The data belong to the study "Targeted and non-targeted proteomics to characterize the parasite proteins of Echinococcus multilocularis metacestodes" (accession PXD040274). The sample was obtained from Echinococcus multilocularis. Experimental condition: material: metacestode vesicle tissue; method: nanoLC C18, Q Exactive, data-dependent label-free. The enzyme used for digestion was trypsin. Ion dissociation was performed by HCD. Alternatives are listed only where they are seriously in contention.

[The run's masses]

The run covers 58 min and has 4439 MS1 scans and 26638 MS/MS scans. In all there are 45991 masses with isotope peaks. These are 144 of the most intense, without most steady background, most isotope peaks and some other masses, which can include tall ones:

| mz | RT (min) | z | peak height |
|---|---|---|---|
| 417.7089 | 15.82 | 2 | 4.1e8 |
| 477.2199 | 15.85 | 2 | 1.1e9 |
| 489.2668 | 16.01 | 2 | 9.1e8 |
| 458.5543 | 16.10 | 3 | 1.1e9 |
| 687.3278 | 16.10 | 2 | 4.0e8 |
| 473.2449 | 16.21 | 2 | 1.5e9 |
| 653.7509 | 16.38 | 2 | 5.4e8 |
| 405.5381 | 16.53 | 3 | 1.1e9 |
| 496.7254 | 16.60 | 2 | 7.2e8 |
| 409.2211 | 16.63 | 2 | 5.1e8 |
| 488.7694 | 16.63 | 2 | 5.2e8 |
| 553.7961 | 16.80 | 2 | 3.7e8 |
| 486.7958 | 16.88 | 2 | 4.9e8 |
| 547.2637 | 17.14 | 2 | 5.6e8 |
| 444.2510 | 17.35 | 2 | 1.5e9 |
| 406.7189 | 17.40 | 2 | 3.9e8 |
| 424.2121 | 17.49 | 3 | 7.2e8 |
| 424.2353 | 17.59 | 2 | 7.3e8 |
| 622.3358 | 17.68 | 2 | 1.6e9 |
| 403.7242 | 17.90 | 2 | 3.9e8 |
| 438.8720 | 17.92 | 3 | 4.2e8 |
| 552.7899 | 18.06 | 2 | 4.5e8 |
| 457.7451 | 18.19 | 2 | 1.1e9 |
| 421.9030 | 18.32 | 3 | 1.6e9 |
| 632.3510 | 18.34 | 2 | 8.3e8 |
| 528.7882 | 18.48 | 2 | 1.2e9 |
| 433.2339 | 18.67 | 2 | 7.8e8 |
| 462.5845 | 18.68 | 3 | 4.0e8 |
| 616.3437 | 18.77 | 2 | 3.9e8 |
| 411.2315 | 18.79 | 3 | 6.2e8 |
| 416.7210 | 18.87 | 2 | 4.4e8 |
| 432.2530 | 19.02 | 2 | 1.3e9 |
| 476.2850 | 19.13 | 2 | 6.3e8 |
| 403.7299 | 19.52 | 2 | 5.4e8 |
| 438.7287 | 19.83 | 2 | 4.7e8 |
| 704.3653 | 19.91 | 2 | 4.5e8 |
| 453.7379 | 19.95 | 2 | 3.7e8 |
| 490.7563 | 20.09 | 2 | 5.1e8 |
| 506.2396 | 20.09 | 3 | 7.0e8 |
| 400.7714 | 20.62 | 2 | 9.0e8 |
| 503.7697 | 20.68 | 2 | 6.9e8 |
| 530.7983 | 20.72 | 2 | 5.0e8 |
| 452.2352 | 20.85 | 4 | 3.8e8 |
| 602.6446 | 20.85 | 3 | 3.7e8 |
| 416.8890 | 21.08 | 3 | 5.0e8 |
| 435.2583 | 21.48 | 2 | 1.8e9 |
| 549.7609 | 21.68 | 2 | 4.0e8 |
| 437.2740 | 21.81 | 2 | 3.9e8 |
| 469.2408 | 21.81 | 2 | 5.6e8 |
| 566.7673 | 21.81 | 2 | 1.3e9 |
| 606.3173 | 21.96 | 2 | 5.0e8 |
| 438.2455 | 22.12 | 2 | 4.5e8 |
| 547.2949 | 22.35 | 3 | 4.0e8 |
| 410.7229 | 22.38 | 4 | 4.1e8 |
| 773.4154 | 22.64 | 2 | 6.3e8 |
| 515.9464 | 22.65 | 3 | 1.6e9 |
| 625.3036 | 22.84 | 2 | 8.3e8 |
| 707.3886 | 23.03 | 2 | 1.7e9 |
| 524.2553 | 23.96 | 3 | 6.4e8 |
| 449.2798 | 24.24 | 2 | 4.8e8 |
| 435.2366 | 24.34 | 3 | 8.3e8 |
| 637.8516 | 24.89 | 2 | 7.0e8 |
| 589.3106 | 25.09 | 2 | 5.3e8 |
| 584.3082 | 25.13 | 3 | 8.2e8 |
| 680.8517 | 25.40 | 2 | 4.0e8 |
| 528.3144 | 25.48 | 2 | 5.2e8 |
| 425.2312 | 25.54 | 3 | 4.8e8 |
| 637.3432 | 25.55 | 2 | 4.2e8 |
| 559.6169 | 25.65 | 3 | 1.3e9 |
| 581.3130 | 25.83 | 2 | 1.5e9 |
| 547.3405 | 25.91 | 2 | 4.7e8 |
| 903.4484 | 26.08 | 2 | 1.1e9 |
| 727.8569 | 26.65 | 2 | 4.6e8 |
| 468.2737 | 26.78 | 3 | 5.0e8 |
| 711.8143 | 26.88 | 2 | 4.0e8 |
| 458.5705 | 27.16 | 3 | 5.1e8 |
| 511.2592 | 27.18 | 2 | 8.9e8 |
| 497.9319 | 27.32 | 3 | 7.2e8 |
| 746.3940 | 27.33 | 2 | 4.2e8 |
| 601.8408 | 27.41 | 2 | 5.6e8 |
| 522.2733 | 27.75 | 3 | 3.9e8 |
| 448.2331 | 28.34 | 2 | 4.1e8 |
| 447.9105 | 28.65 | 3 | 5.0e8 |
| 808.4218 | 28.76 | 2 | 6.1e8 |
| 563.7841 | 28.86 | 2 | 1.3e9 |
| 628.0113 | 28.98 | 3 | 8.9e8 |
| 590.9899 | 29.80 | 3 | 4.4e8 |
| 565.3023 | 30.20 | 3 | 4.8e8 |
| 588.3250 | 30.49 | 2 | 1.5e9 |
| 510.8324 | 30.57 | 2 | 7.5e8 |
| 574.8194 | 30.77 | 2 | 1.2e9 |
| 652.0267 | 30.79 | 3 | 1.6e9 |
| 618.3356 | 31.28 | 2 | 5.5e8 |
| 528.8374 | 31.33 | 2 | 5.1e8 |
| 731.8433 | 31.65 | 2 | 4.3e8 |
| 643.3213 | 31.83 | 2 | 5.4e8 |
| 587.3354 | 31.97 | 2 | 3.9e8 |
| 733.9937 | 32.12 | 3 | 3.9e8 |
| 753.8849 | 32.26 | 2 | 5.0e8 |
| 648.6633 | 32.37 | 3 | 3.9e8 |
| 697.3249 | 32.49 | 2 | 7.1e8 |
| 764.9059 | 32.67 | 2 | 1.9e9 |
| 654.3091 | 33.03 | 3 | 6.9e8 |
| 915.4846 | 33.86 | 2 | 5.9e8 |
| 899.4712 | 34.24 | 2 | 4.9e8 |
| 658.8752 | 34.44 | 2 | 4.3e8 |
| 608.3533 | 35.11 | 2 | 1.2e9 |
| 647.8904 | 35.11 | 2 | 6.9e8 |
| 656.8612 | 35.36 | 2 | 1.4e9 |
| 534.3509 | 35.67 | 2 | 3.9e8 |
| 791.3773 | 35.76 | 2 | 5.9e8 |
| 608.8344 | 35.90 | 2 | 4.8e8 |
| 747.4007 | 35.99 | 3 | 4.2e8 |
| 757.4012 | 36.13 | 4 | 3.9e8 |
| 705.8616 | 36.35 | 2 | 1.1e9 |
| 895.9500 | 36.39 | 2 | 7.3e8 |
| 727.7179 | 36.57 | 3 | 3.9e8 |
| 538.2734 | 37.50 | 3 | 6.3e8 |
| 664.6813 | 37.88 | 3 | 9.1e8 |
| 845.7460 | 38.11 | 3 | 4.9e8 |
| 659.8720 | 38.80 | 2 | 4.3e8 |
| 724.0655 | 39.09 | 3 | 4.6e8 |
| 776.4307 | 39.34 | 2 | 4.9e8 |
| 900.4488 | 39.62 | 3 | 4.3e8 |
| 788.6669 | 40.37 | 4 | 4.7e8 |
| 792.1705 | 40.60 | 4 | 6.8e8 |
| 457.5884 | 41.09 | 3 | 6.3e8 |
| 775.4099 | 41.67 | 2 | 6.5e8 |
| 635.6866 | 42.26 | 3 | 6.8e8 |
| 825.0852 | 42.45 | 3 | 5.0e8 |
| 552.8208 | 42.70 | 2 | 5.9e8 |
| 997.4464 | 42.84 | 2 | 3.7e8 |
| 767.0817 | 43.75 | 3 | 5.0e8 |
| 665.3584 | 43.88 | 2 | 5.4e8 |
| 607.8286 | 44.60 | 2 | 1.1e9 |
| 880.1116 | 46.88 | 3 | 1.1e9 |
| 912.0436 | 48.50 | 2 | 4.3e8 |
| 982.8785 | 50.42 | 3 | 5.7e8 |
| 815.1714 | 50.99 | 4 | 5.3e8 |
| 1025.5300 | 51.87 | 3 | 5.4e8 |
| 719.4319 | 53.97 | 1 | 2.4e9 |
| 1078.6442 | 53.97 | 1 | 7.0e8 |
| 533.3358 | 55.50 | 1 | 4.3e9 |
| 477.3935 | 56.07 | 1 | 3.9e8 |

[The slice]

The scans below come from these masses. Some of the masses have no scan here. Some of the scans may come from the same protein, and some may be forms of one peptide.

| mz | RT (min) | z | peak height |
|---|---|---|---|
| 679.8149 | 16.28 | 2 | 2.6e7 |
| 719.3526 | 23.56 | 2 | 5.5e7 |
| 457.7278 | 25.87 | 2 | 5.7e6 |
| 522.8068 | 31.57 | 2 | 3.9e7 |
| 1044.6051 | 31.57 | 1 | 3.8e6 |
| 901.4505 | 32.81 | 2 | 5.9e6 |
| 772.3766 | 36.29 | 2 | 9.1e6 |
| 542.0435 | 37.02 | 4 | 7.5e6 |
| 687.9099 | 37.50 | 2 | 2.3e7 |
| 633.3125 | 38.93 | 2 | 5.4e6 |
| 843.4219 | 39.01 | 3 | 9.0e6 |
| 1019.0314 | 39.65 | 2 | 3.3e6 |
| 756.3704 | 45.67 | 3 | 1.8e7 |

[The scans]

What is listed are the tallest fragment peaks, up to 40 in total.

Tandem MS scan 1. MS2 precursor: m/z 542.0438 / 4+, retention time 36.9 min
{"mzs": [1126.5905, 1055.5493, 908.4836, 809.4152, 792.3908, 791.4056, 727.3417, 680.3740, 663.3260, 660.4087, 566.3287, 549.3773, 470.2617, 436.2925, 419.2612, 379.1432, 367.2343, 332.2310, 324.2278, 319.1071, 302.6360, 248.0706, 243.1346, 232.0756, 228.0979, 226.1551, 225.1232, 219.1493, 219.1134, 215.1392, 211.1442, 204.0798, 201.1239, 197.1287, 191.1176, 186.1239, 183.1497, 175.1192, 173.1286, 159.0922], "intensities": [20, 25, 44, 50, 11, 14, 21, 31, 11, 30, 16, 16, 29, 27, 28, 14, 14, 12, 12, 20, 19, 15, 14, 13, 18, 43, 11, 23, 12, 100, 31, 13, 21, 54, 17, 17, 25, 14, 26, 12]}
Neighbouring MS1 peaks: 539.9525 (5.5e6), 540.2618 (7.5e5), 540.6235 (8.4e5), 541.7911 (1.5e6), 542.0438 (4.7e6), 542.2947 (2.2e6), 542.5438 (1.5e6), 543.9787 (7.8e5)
Annotation: y3 +GKK at 332.2310 | y4 +S at 419.2612 | y5 +F at 566.3287 | y6 +N at 680.3740 | y7 +E at 809.4152 | y8 +V at 908.4836 | y9 +F at 1055.5493 | y10 +A at 1126.5905 | b2 +EL at 243.1346 | y7-H2O at 791.4056 | y7-NH3 at 792.3908 | b2-H2O at 225.1232 | b6-H2O at 660.4087 | a2 at 215.1392 | int. LS-CO at 173.1286 | int. LP-CO at 183.1497 | int. GK at 186.1239 | int. AF-CO at 191.1176 | int. LS at 201.1239 | int. C[+57.0215]A-CO at 204.0798 | int. LP at 211.1442 | int. AF at 219.1134 | int. PK at 226.1551 | int. C[+57.0215]A at 232.0756 | int. SC[+57.0215] at 248.0706 | int. SC[+57.0215]A at 319.1071 | int. PLL at 324.2278 | int. C[+57.0215]AF at 379.1432 | int. LPKP at 436.2925 | int. PKPLL at 549.3773
Possible identities:
1. ELPKPLLSC[+57.0215]AFVENFSGKK at M+1 - 99%

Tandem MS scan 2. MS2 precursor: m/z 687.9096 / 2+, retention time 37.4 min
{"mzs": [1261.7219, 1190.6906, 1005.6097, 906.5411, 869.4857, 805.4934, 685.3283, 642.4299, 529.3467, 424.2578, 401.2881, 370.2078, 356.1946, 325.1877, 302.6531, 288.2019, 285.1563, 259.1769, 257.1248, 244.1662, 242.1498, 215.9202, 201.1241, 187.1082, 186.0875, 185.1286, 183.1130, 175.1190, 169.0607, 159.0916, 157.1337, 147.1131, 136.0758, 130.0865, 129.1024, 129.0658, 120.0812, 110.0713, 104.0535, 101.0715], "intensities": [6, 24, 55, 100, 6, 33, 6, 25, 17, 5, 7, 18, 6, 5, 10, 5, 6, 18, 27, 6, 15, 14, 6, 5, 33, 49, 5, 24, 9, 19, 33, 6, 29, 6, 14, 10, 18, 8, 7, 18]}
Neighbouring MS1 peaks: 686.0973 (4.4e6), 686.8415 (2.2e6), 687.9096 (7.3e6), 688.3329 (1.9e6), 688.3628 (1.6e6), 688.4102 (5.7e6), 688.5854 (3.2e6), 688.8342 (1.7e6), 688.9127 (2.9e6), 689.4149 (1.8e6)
Annotation: y1 +R at 175.1190 | y2 +L at 288.2019 | y3 +L at 401.2881 | y4 +Q at 529.3467 | y5 +I at 642.4299 | y6 +Y at 805.4934 | y7 +T at 906.5411 | y8 +V at 1005.6097 | y10 +GQ at 1190.6906 | y11 +A at 1261.7219 | b2 +LA at 185.1286 | b3 +G at 242.1498 | b4 +Q at 370.2078 | a2 at 157.1337 | int. AG at 129.0658 | int. VT-H2O at 183.1130 | int. GQ at 186.0875 | int. VT at 201.1241 | int. AGQ at 257.1248 | int. GQV at 285.1563 | int. AGQV at 356.1946 | immonium Q at 101.0715 | immonium Y at 136.0758
Possible identities:
1. LAGQVTYIQLLR - 99%

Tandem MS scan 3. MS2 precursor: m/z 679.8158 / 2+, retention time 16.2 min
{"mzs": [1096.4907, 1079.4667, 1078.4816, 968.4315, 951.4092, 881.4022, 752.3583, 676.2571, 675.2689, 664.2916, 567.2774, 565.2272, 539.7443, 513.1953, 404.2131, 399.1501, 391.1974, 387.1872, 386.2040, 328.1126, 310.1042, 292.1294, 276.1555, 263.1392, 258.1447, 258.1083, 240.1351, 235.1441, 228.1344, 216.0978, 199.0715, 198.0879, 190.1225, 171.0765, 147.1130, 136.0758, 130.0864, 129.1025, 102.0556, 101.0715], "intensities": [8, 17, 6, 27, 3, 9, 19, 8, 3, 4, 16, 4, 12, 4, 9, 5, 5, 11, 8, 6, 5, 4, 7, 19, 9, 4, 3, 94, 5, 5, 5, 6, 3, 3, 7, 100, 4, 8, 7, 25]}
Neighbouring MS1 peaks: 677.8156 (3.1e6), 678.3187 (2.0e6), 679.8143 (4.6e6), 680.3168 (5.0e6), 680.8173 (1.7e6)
Annotation: y1 +K at 147.1130 | y2 +E at 276.1555 | y3 +Q at 404.2131 | y4 +Y at 567.2774 | y6 +AN at 752.3583 | y7 +E at 881.4022 | y8 +S at 968.4315 | y9 +Q at 1096.4907 | b2 +YV at 263.1392 | b3 +Q at 391.1974 | y1-H2O at 129.1025 | y1-NH3 at 130.0864 | y2-H2O at 258.1447 | y3-H2O at 386.2040 | y3-NH3 at 387.1872 | y5-NH3 at 664.2916 | y8-NH3 at 951.4092 | y9-H2O at 1078.4816 | y9-NH3 at 1079.4667 | y9-H2O²⁺ at 539.7443 | a2 at 235.1441 | int. QS-H2O at 198.0879 | int. QS at 216.0978 | int. VQ at 228.1344 | int. QE at 258.1083 | int. YQ at 292.1294 | immonium Q at 101.0715 | immonium E at 102.0556 | immonium Y at 136.0758
Possible identities:
1. YVQSEANYQEK - 99%

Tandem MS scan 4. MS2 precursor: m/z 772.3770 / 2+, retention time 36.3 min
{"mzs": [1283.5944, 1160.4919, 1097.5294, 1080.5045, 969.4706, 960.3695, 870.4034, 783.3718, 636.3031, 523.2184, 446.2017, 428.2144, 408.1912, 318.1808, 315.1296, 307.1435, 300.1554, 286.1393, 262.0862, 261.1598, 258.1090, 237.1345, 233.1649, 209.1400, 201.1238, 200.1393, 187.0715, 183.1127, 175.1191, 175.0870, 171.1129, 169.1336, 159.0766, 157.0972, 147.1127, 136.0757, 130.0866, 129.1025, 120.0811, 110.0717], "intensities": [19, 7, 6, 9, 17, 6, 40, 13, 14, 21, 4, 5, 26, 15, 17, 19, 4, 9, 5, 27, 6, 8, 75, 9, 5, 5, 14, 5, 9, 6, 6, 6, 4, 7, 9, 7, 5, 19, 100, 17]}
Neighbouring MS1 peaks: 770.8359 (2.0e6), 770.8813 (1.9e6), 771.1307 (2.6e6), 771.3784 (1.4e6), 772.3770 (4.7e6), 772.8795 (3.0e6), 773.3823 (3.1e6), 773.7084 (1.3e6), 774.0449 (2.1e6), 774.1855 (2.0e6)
Annotation: y1 +K at 147.1127 | y2 +C[+57.0215] at 307.1435 | y3 +T at 408.1912 | y4 +D at 523.2184 | y5 +L at 636.3031 | y6 +F at 783.3718 | y7 +S at 870.4034 | y8 +V at 969.4706 | y9 +Q at 1097.5294 | y11 +GE at 1283.5944 | b2 +FL at 261.1598 | b3 +G at 318.1808 | y1-H2O at 129.1025 | y1-NH3 at 130.0866 | y9-NH3 at 1080.5045 | a2 at 233.1649 | int. GE-CO at 159.0766 | int. LG at 171.1129 | int. GE at 187.0715 | int. EQ at 258.1090 | int. TC[+57.0215] at 262.0862 | int. LGE at 300.1554 | int. GEQ at 315.1296 | int. LGEQ at 428.2144 | immonium F at 120.0811
Possible identities:
1. FLGEQVSFLDTC[+57.0215]K - 99%

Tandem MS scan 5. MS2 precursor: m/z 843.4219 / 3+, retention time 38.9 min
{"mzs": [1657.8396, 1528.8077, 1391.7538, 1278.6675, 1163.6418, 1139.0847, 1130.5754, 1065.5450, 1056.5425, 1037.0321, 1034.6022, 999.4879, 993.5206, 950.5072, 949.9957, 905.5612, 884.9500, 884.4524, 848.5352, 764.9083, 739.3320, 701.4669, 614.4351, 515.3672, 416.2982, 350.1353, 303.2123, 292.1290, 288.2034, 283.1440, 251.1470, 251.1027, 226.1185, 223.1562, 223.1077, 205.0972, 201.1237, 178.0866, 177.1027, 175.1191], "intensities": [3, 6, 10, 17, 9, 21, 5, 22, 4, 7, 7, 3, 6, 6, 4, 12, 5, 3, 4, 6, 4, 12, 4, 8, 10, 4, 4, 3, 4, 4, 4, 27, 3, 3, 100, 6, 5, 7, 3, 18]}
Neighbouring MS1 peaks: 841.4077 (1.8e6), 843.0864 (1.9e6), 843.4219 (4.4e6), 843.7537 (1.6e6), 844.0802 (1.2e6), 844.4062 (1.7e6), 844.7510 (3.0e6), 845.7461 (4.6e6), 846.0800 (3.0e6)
Annotation: y1 +R at 175.1191 | y2 +K at 303.2123 | y3 +L at 416.2982 | y4 +V at 515.3672 | y5 +V at 614.4351 | y6 +S at 701.4669 | y7 +F at 848.5352 | y8 +G at 905.5612 | y9 +E at 1034.6022 | y10 +E at 1163.6418 | y11 +D at 1278.6675 | y12 +L at 1391.7538 | y13 +H at 1528.8077 | y13²⁺ at 764.9083 | y14 +E at 1657.8396 | y16²⁺ +LQ at 949.9957 | y17²⁺ +S at 993.5206 | y18²⁺ +S at 1037.0321 | y19²⁺ +G at 1065.5450 | y20²⁺ +F at 1139.0847 | b2 +SY at 251.1027 | y15-H2O²⁺ at 884.4524 | y15-NH3²⁺ at 884.9500 | y19-H2O²⁺ at 1056.5425 | y20-NH3²⁺ at 1130.5754 | a2 at 223.1077 | int. FG-CO at 177.1027 | int. SL at 201.1237 | int. FG at 205.0972 | int. FGS at 292.1290
Possible identities:
1. SYFGSSLQEHLDEEGFSVVLKR at M+1 - 99%

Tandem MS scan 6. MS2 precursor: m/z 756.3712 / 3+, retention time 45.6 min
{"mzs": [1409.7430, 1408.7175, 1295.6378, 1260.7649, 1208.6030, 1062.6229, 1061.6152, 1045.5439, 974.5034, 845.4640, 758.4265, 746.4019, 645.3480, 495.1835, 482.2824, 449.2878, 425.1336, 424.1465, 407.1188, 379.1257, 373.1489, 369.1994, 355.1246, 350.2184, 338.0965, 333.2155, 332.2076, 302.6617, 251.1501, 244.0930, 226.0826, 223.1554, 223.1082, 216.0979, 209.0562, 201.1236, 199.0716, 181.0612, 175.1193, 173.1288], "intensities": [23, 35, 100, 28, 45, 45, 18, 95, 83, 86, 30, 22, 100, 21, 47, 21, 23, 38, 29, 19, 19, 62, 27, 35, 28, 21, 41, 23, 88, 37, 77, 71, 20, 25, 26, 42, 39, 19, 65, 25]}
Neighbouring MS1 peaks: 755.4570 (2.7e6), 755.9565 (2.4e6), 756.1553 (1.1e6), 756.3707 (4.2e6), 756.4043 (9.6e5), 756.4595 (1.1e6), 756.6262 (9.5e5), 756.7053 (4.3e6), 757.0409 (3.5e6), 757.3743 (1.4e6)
Annotation: y1 +R at 175.1193 | y3 +GH at 369.1994 | y4 +I at 482.2824 | y5 +Y at 645.3480 | y6 +I at 758.4265 | y7 +S at 845.4640 | y8 +E at 974.5034 | y9 +A at 1045.5439 | y10 +Y at 1208.6030 | y11 +S at 1295.6378 | y12 +I at 1408.7175 | b2 +EN at 244.0930 | b2-H2O at 226.0826 | b3-H2O at 355.1246 | a2 at 216.0979 | int. SL-CO at 173.1288 | int. SL at 201.1236
Possible identities:
1. ENESAQSLISYAESIYIGHR - 99%

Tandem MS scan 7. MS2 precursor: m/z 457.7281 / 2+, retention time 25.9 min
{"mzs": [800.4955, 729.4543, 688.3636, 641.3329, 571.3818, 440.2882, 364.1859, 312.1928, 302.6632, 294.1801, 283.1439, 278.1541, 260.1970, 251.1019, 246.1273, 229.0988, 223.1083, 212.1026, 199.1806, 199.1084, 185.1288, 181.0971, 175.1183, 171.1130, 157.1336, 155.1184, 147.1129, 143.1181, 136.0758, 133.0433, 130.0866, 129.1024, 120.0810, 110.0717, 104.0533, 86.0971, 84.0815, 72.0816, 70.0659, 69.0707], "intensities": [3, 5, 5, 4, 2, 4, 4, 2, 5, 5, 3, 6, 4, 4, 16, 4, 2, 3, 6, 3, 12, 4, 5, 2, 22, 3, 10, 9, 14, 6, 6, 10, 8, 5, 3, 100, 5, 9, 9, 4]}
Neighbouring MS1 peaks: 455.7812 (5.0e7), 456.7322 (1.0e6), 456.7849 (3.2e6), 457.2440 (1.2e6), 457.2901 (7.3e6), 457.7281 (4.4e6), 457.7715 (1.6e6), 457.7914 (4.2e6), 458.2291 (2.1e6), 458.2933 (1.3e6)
Annotation: y1 +K at 147.1129 | y2 +M at 278.1541 | y5 +SYL at 641.3329 | y1-H2O at 129.1024 | y1-NH3 at 130.0866 | a1 at 133.0433 | a2 at 246.1273 | int. SY-CO at 223.1083 | int. SY at 251.1019 | int. LSY at 364.1859 | immonium K-NH3 at 84.0815 | immonium L/I at 86.0971 | immonium M at 104.0533 | immonium Y at 136.0758
Possible identities:
1. C[+57.0215]LSYLMK - 98%

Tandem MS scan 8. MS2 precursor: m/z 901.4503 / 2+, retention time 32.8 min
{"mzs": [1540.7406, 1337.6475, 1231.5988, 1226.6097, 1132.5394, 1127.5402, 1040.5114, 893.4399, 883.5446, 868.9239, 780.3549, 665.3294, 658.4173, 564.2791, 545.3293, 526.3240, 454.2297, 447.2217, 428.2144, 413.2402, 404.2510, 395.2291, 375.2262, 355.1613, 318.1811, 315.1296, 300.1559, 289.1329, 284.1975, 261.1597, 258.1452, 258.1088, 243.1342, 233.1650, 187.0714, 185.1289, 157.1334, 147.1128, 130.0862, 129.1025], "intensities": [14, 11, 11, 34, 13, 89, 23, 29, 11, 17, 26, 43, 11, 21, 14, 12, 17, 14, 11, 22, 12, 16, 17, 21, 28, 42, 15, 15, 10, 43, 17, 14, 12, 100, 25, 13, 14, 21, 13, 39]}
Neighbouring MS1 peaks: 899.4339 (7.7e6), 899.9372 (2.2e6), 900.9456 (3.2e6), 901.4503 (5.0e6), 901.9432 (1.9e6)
Annotation: y1 +K at 147.1128 | y3 +KE at 404.2510 | y4 +C[+57.0215] at 564.2791 | y5 +T at 665.3294 | y6 +D at 780.3549 | y7 +L at 893.4399 | y8 +F at 1040.5114 | y9 +S at 1127.5402 | y10 +V at 1226.6097 | y13 +GEQ at 1540.7406 | b2 +FL at 261.1597 | b3 +G at 318.1811 | b4 +E at 447.2217 | y1-H2O at 129.1025 | y1-NH3 at 130.0862 | y2-H2O at 258.1452 | y11-NH3 at 1337.6475 | a2 at 233.1650 | int. GE at 187.0714 | int. EQ at 258.1088 | int. C[+57.0215]K at 289.1329 | int. LGE at 300.1559 | int. GEQ at 315.1296 | int. LGEQ at 428.2144
Possible identities:
1. FLGEQVSFLDTC[+57.0215]KEK at M+1 - 99%

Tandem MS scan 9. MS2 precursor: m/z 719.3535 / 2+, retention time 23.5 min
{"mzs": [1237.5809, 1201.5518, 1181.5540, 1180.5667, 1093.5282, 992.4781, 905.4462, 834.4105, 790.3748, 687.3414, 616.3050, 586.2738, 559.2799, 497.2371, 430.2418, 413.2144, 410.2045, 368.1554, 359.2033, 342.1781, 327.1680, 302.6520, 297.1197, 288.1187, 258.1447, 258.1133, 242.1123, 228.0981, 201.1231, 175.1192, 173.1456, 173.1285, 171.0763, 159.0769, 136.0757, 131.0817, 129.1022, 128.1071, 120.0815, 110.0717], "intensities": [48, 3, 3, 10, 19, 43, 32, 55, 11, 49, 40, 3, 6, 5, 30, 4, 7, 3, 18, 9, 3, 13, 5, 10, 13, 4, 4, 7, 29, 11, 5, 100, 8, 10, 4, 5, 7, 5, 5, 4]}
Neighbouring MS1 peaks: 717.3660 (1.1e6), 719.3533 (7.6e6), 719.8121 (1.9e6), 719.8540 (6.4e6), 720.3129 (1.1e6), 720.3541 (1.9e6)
Annotation: y1 +R at 175.1192 | y3 +PS at 359.2033 | y4 +A at 430.2418 | y5 +E at 559.2799 | y6 +G at 616.3050 | y7 +A at 687.3414 | y8 +F at 834.4105 | y9 +A at 905.4462 | y10 +S at 992.4781 | y11 +T at 1093.5282 | y12 +S at 1180.5667 | y13 +G at 1237.5809 | b2 +SI at 201.1231 | b3 +G at 258.1447 | y3-NH3 at 342.1781 | y4-NH3 at 413.2144 | b4-H2O at 327.1680 | a2 at 173.1285 | int. SA-CO at 131.0817 | int. SA at 159.0769 | immonium F at 120.0815
Possible identities:
1. SIGSTSAFAGEAPSR - 99%

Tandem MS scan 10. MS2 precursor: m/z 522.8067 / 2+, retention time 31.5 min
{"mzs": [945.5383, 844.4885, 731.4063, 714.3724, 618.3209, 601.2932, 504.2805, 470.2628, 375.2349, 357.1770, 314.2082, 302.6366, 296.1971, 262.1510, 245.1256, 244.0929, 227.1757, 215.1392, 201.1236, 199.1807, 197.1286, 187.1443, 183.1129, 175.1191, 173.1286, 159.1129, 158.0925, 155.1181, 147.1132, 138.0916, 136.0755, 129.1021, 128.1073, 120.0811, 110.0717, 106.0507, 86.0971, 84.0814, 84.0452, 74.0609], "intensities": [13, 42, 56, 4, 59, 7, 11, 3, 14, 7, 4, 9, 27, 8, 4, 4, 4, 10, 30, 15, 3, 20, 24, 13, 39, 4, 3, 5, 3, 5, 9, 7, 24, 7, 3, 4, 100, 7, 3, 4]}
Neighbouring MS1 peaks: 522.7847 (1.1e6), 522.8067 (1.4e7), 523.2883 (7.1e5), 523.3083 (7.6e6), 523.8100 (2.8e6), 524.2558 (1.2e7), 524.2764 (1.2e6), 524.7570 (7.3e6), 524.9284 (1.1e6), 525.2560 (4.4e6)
Annotation: y1 +R at 175.1191 | y2 +S at 262.1510 | y3 +L at 375.2349 | y4 +E at 504.2805 | y5 +N at 618.3209 | y6 +L at 731.4063 | y7 +L at 844.4885 | y8 +T at 945.5383 | b2 +VT at 201.1236 | b3 +L at 314.2082 | y1-NH3 at 158.0925 | y2-NH3 at 245.1256 | y5-NH3 at 601.2932 | y6-NH3 at 714.3724 | b2-H2O at 183.1129 | b3-H2O at 296.1971 | a2 at 173.1286 | int. TL-CO at 187.1443 | int. TL-H2O at 197.1286 | int. LL-CO at 199.1807 | int. TL at 215.1392 | int. LL at 227.1757 | int. NE at 244.0929 | int. LNE at 357.1770 | int. LLNE at 470.2628 | immonium T at 74.0609 | immonium E-H2O at 84.0452 | immonium L/I at 86.0971
Possible identities:
1. VTLLNELSR - 99%

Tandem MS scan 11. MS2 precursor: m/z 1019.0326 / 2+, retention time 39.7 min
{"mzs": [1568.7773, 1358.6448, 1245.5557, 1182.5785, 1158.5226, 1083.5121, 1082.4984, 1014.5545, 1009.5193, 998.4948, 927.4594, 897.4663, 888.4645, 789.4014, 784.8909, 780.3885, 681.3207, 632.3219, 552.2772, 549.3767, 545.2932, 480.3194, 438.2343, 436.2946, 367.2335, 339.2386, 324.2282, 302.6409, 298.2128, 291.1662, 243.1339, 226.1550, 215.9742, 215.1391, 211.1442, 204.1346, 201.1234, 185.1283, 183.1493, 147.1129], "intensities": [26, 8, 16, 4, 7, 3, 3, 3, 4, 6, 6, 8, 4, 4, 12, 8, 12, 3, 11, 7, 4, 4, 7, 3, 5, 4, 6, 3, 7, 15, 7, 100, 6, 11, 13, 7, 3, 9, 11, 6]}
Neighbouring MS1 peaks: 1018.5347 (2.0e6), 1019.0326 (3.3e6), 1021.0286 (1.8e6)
Annotation: y1 +K at 147.1129 | y2 +G at 204.1346 | y3 +S at 291.1662 | y4 +F at 438.2343 | y5 +N at 552.2772 | y6 +E at 681.3207 | y7 +V at 780.3885 | y8 +F at 927.4594 | y9 +A at 998.4948 | y10 +C[+57.0215] at 1158.5226 | y11 +S at 1245.5557 | y12 +L at 1358.6448 | y14 +PL at 1568.7773 | y14²⁺ at 784.8909 | y16²⁺ +PK at 897.4663 | b2 +EL at 243.1339 | y16-H2O²⁺ at 888.4645 | a2 at 215.1391 | prec-H2O²⁺ at 1009.5193 | int. LP-CO at 183.1493 | int. LS at 201.1234 | int. LP at 211.1442 | int. PK at 226.1550 | int. PLL at 324.2282 | int. LPK at 339.2386 | int. LPKP at 436.2946 | int. PKPLL at 549.3767
Possible identities:
1. ELPKPLLSC[+57.0215]AFVENFSGK at M+1 - 99%

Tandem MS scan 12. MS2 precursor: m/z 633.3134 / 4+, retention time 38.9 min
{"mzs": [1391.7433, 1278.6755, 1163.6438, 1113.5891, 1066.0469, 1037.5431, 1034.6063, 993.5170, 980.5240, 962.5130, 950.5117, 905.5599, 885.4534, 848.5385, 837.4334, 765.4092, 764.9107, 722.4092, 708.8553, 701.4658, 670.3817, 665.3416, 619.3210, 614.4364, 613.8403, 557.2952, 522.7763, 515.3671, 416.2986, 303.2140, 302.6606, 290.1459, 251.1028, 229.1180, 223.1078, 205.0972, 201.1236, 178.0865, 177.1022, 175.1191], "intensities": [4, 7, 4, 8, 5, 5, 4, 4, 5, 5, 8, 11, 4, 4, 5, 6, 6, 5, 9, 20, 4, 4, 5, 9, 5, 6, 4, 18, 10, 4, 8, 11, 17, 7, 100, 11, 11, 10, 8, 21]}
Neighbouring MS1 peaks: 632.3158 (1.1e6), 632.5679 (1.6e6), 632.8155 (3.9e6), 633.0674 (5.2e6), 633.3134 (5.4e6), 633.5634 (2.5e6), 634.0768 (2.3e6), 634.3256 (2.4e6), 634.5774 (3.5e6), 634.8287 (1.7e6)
Annotation: y1 +R at 175.1191 | y2 +K at 303.2140 | y3 +L at 416.2986 | y4 +V at 515.3671 | y5 +V at 614.4364 | y6 +S at 701.4658 | y7 +F at 848.5385 | y8 +G at 905.5599 | y9 +E at 1034.6063 | y10 +E at 1163.6438 | y11 +D at 1278.6755 | y12 +L at 1391.7433 | y13²⁺ +H at 764.9107 | y19²⁺ at 1066.0469 | b2 +SY at 251.1028 | a2 at 223.1078 | int. FG-CO at 177.1022 | int. SL at 201.1236 | int. FG at 205.0972 | int. LD at 229.1180 | y13²⁺ M+1 at 765.4092
Possible identities:
1. SYFGSSLQ[+0.9840]EHLDEEGFSVVLKR at M+2 - 80%
2. SYFGSSLQEHLDEEGFSVVLKR at M+3 - 10%
Either deamidation, or the instrument picked a heavier isotope.

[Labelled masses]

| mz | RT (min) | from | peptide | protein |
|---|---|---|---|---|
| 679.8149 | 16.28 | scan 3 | YVQSEANYQEK | RhoGAP domain containing protein (A0A068Y5H5) |
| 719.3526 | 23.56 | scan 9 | SIGSTSAFAGEAPSR | RhoGAP domain containing protein (A0A068Y5H5) |
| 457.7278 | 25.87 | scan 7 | C[+57.0215]LSYLMK | RhoGAP domain containing protein (A0A068Y5H5) |
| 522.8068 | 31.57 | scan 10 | VTLLNELSR | RhoGAP domain containing protein (A0A068Y5H5) |
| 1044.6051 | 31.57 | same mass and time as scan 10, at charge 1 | VTLLNELSR | RhoGAP domain containing protein (A0A068Y5H5) |
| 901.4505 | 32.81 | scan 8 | FLGEQVSFLDTC[+57.0215]KEK at M+1 | RhoGAP domain containing protein (A0A068Y5H5) |
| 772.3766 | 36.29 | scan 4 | FLGEQVSFLDTC[+57.0215]K | RhoGAP domain containing protein (A0A068Y5H5) |
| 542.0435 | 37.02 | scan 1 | ELPKPLLSC[+57.0215]AFVENFSGKK at M+1 | RhoGAP domain containing protein (A0A068Y5H5) |
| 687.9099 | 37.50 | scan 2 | LAGQVTYIQLLR | RhoGAP domain containing protein (A0A068Y5H5) |
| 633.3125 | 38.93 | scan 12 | SYFGSSLQ[+0.9840]EHLDEEGFSVVLKR at M+2 (uncertain) | RhoGAP domain containing protein (A0A068Y5H5) |
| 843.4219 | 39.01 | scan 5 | SYFGSSLQEHLDEEGFSVVLKR at M+1 | RhoGAP domain containing protein (A0A068Y5H5) |
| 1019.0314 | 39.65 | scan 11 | ELPKPLLSC[+57.0215]AFVENFSGK at M+1 | RhoGAP domain containing protein (A0A068Y5H5) |
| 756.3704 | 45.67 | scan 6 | ENESAQSLISYAESIYIGHR | RhoGAP domain containing protein (A0A068Y5H5) |

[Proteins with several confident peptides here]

- Scans 1, 2, 3, 4, 5, 6, 7, 8, 9, 10, 11 and 12: 11 peptides of RhoGAP domain containing protein (A0A068Y5H5). These scans cover residues 136-175, 179-193, 200-243, 255-266 and 297-315 of its 666 residues.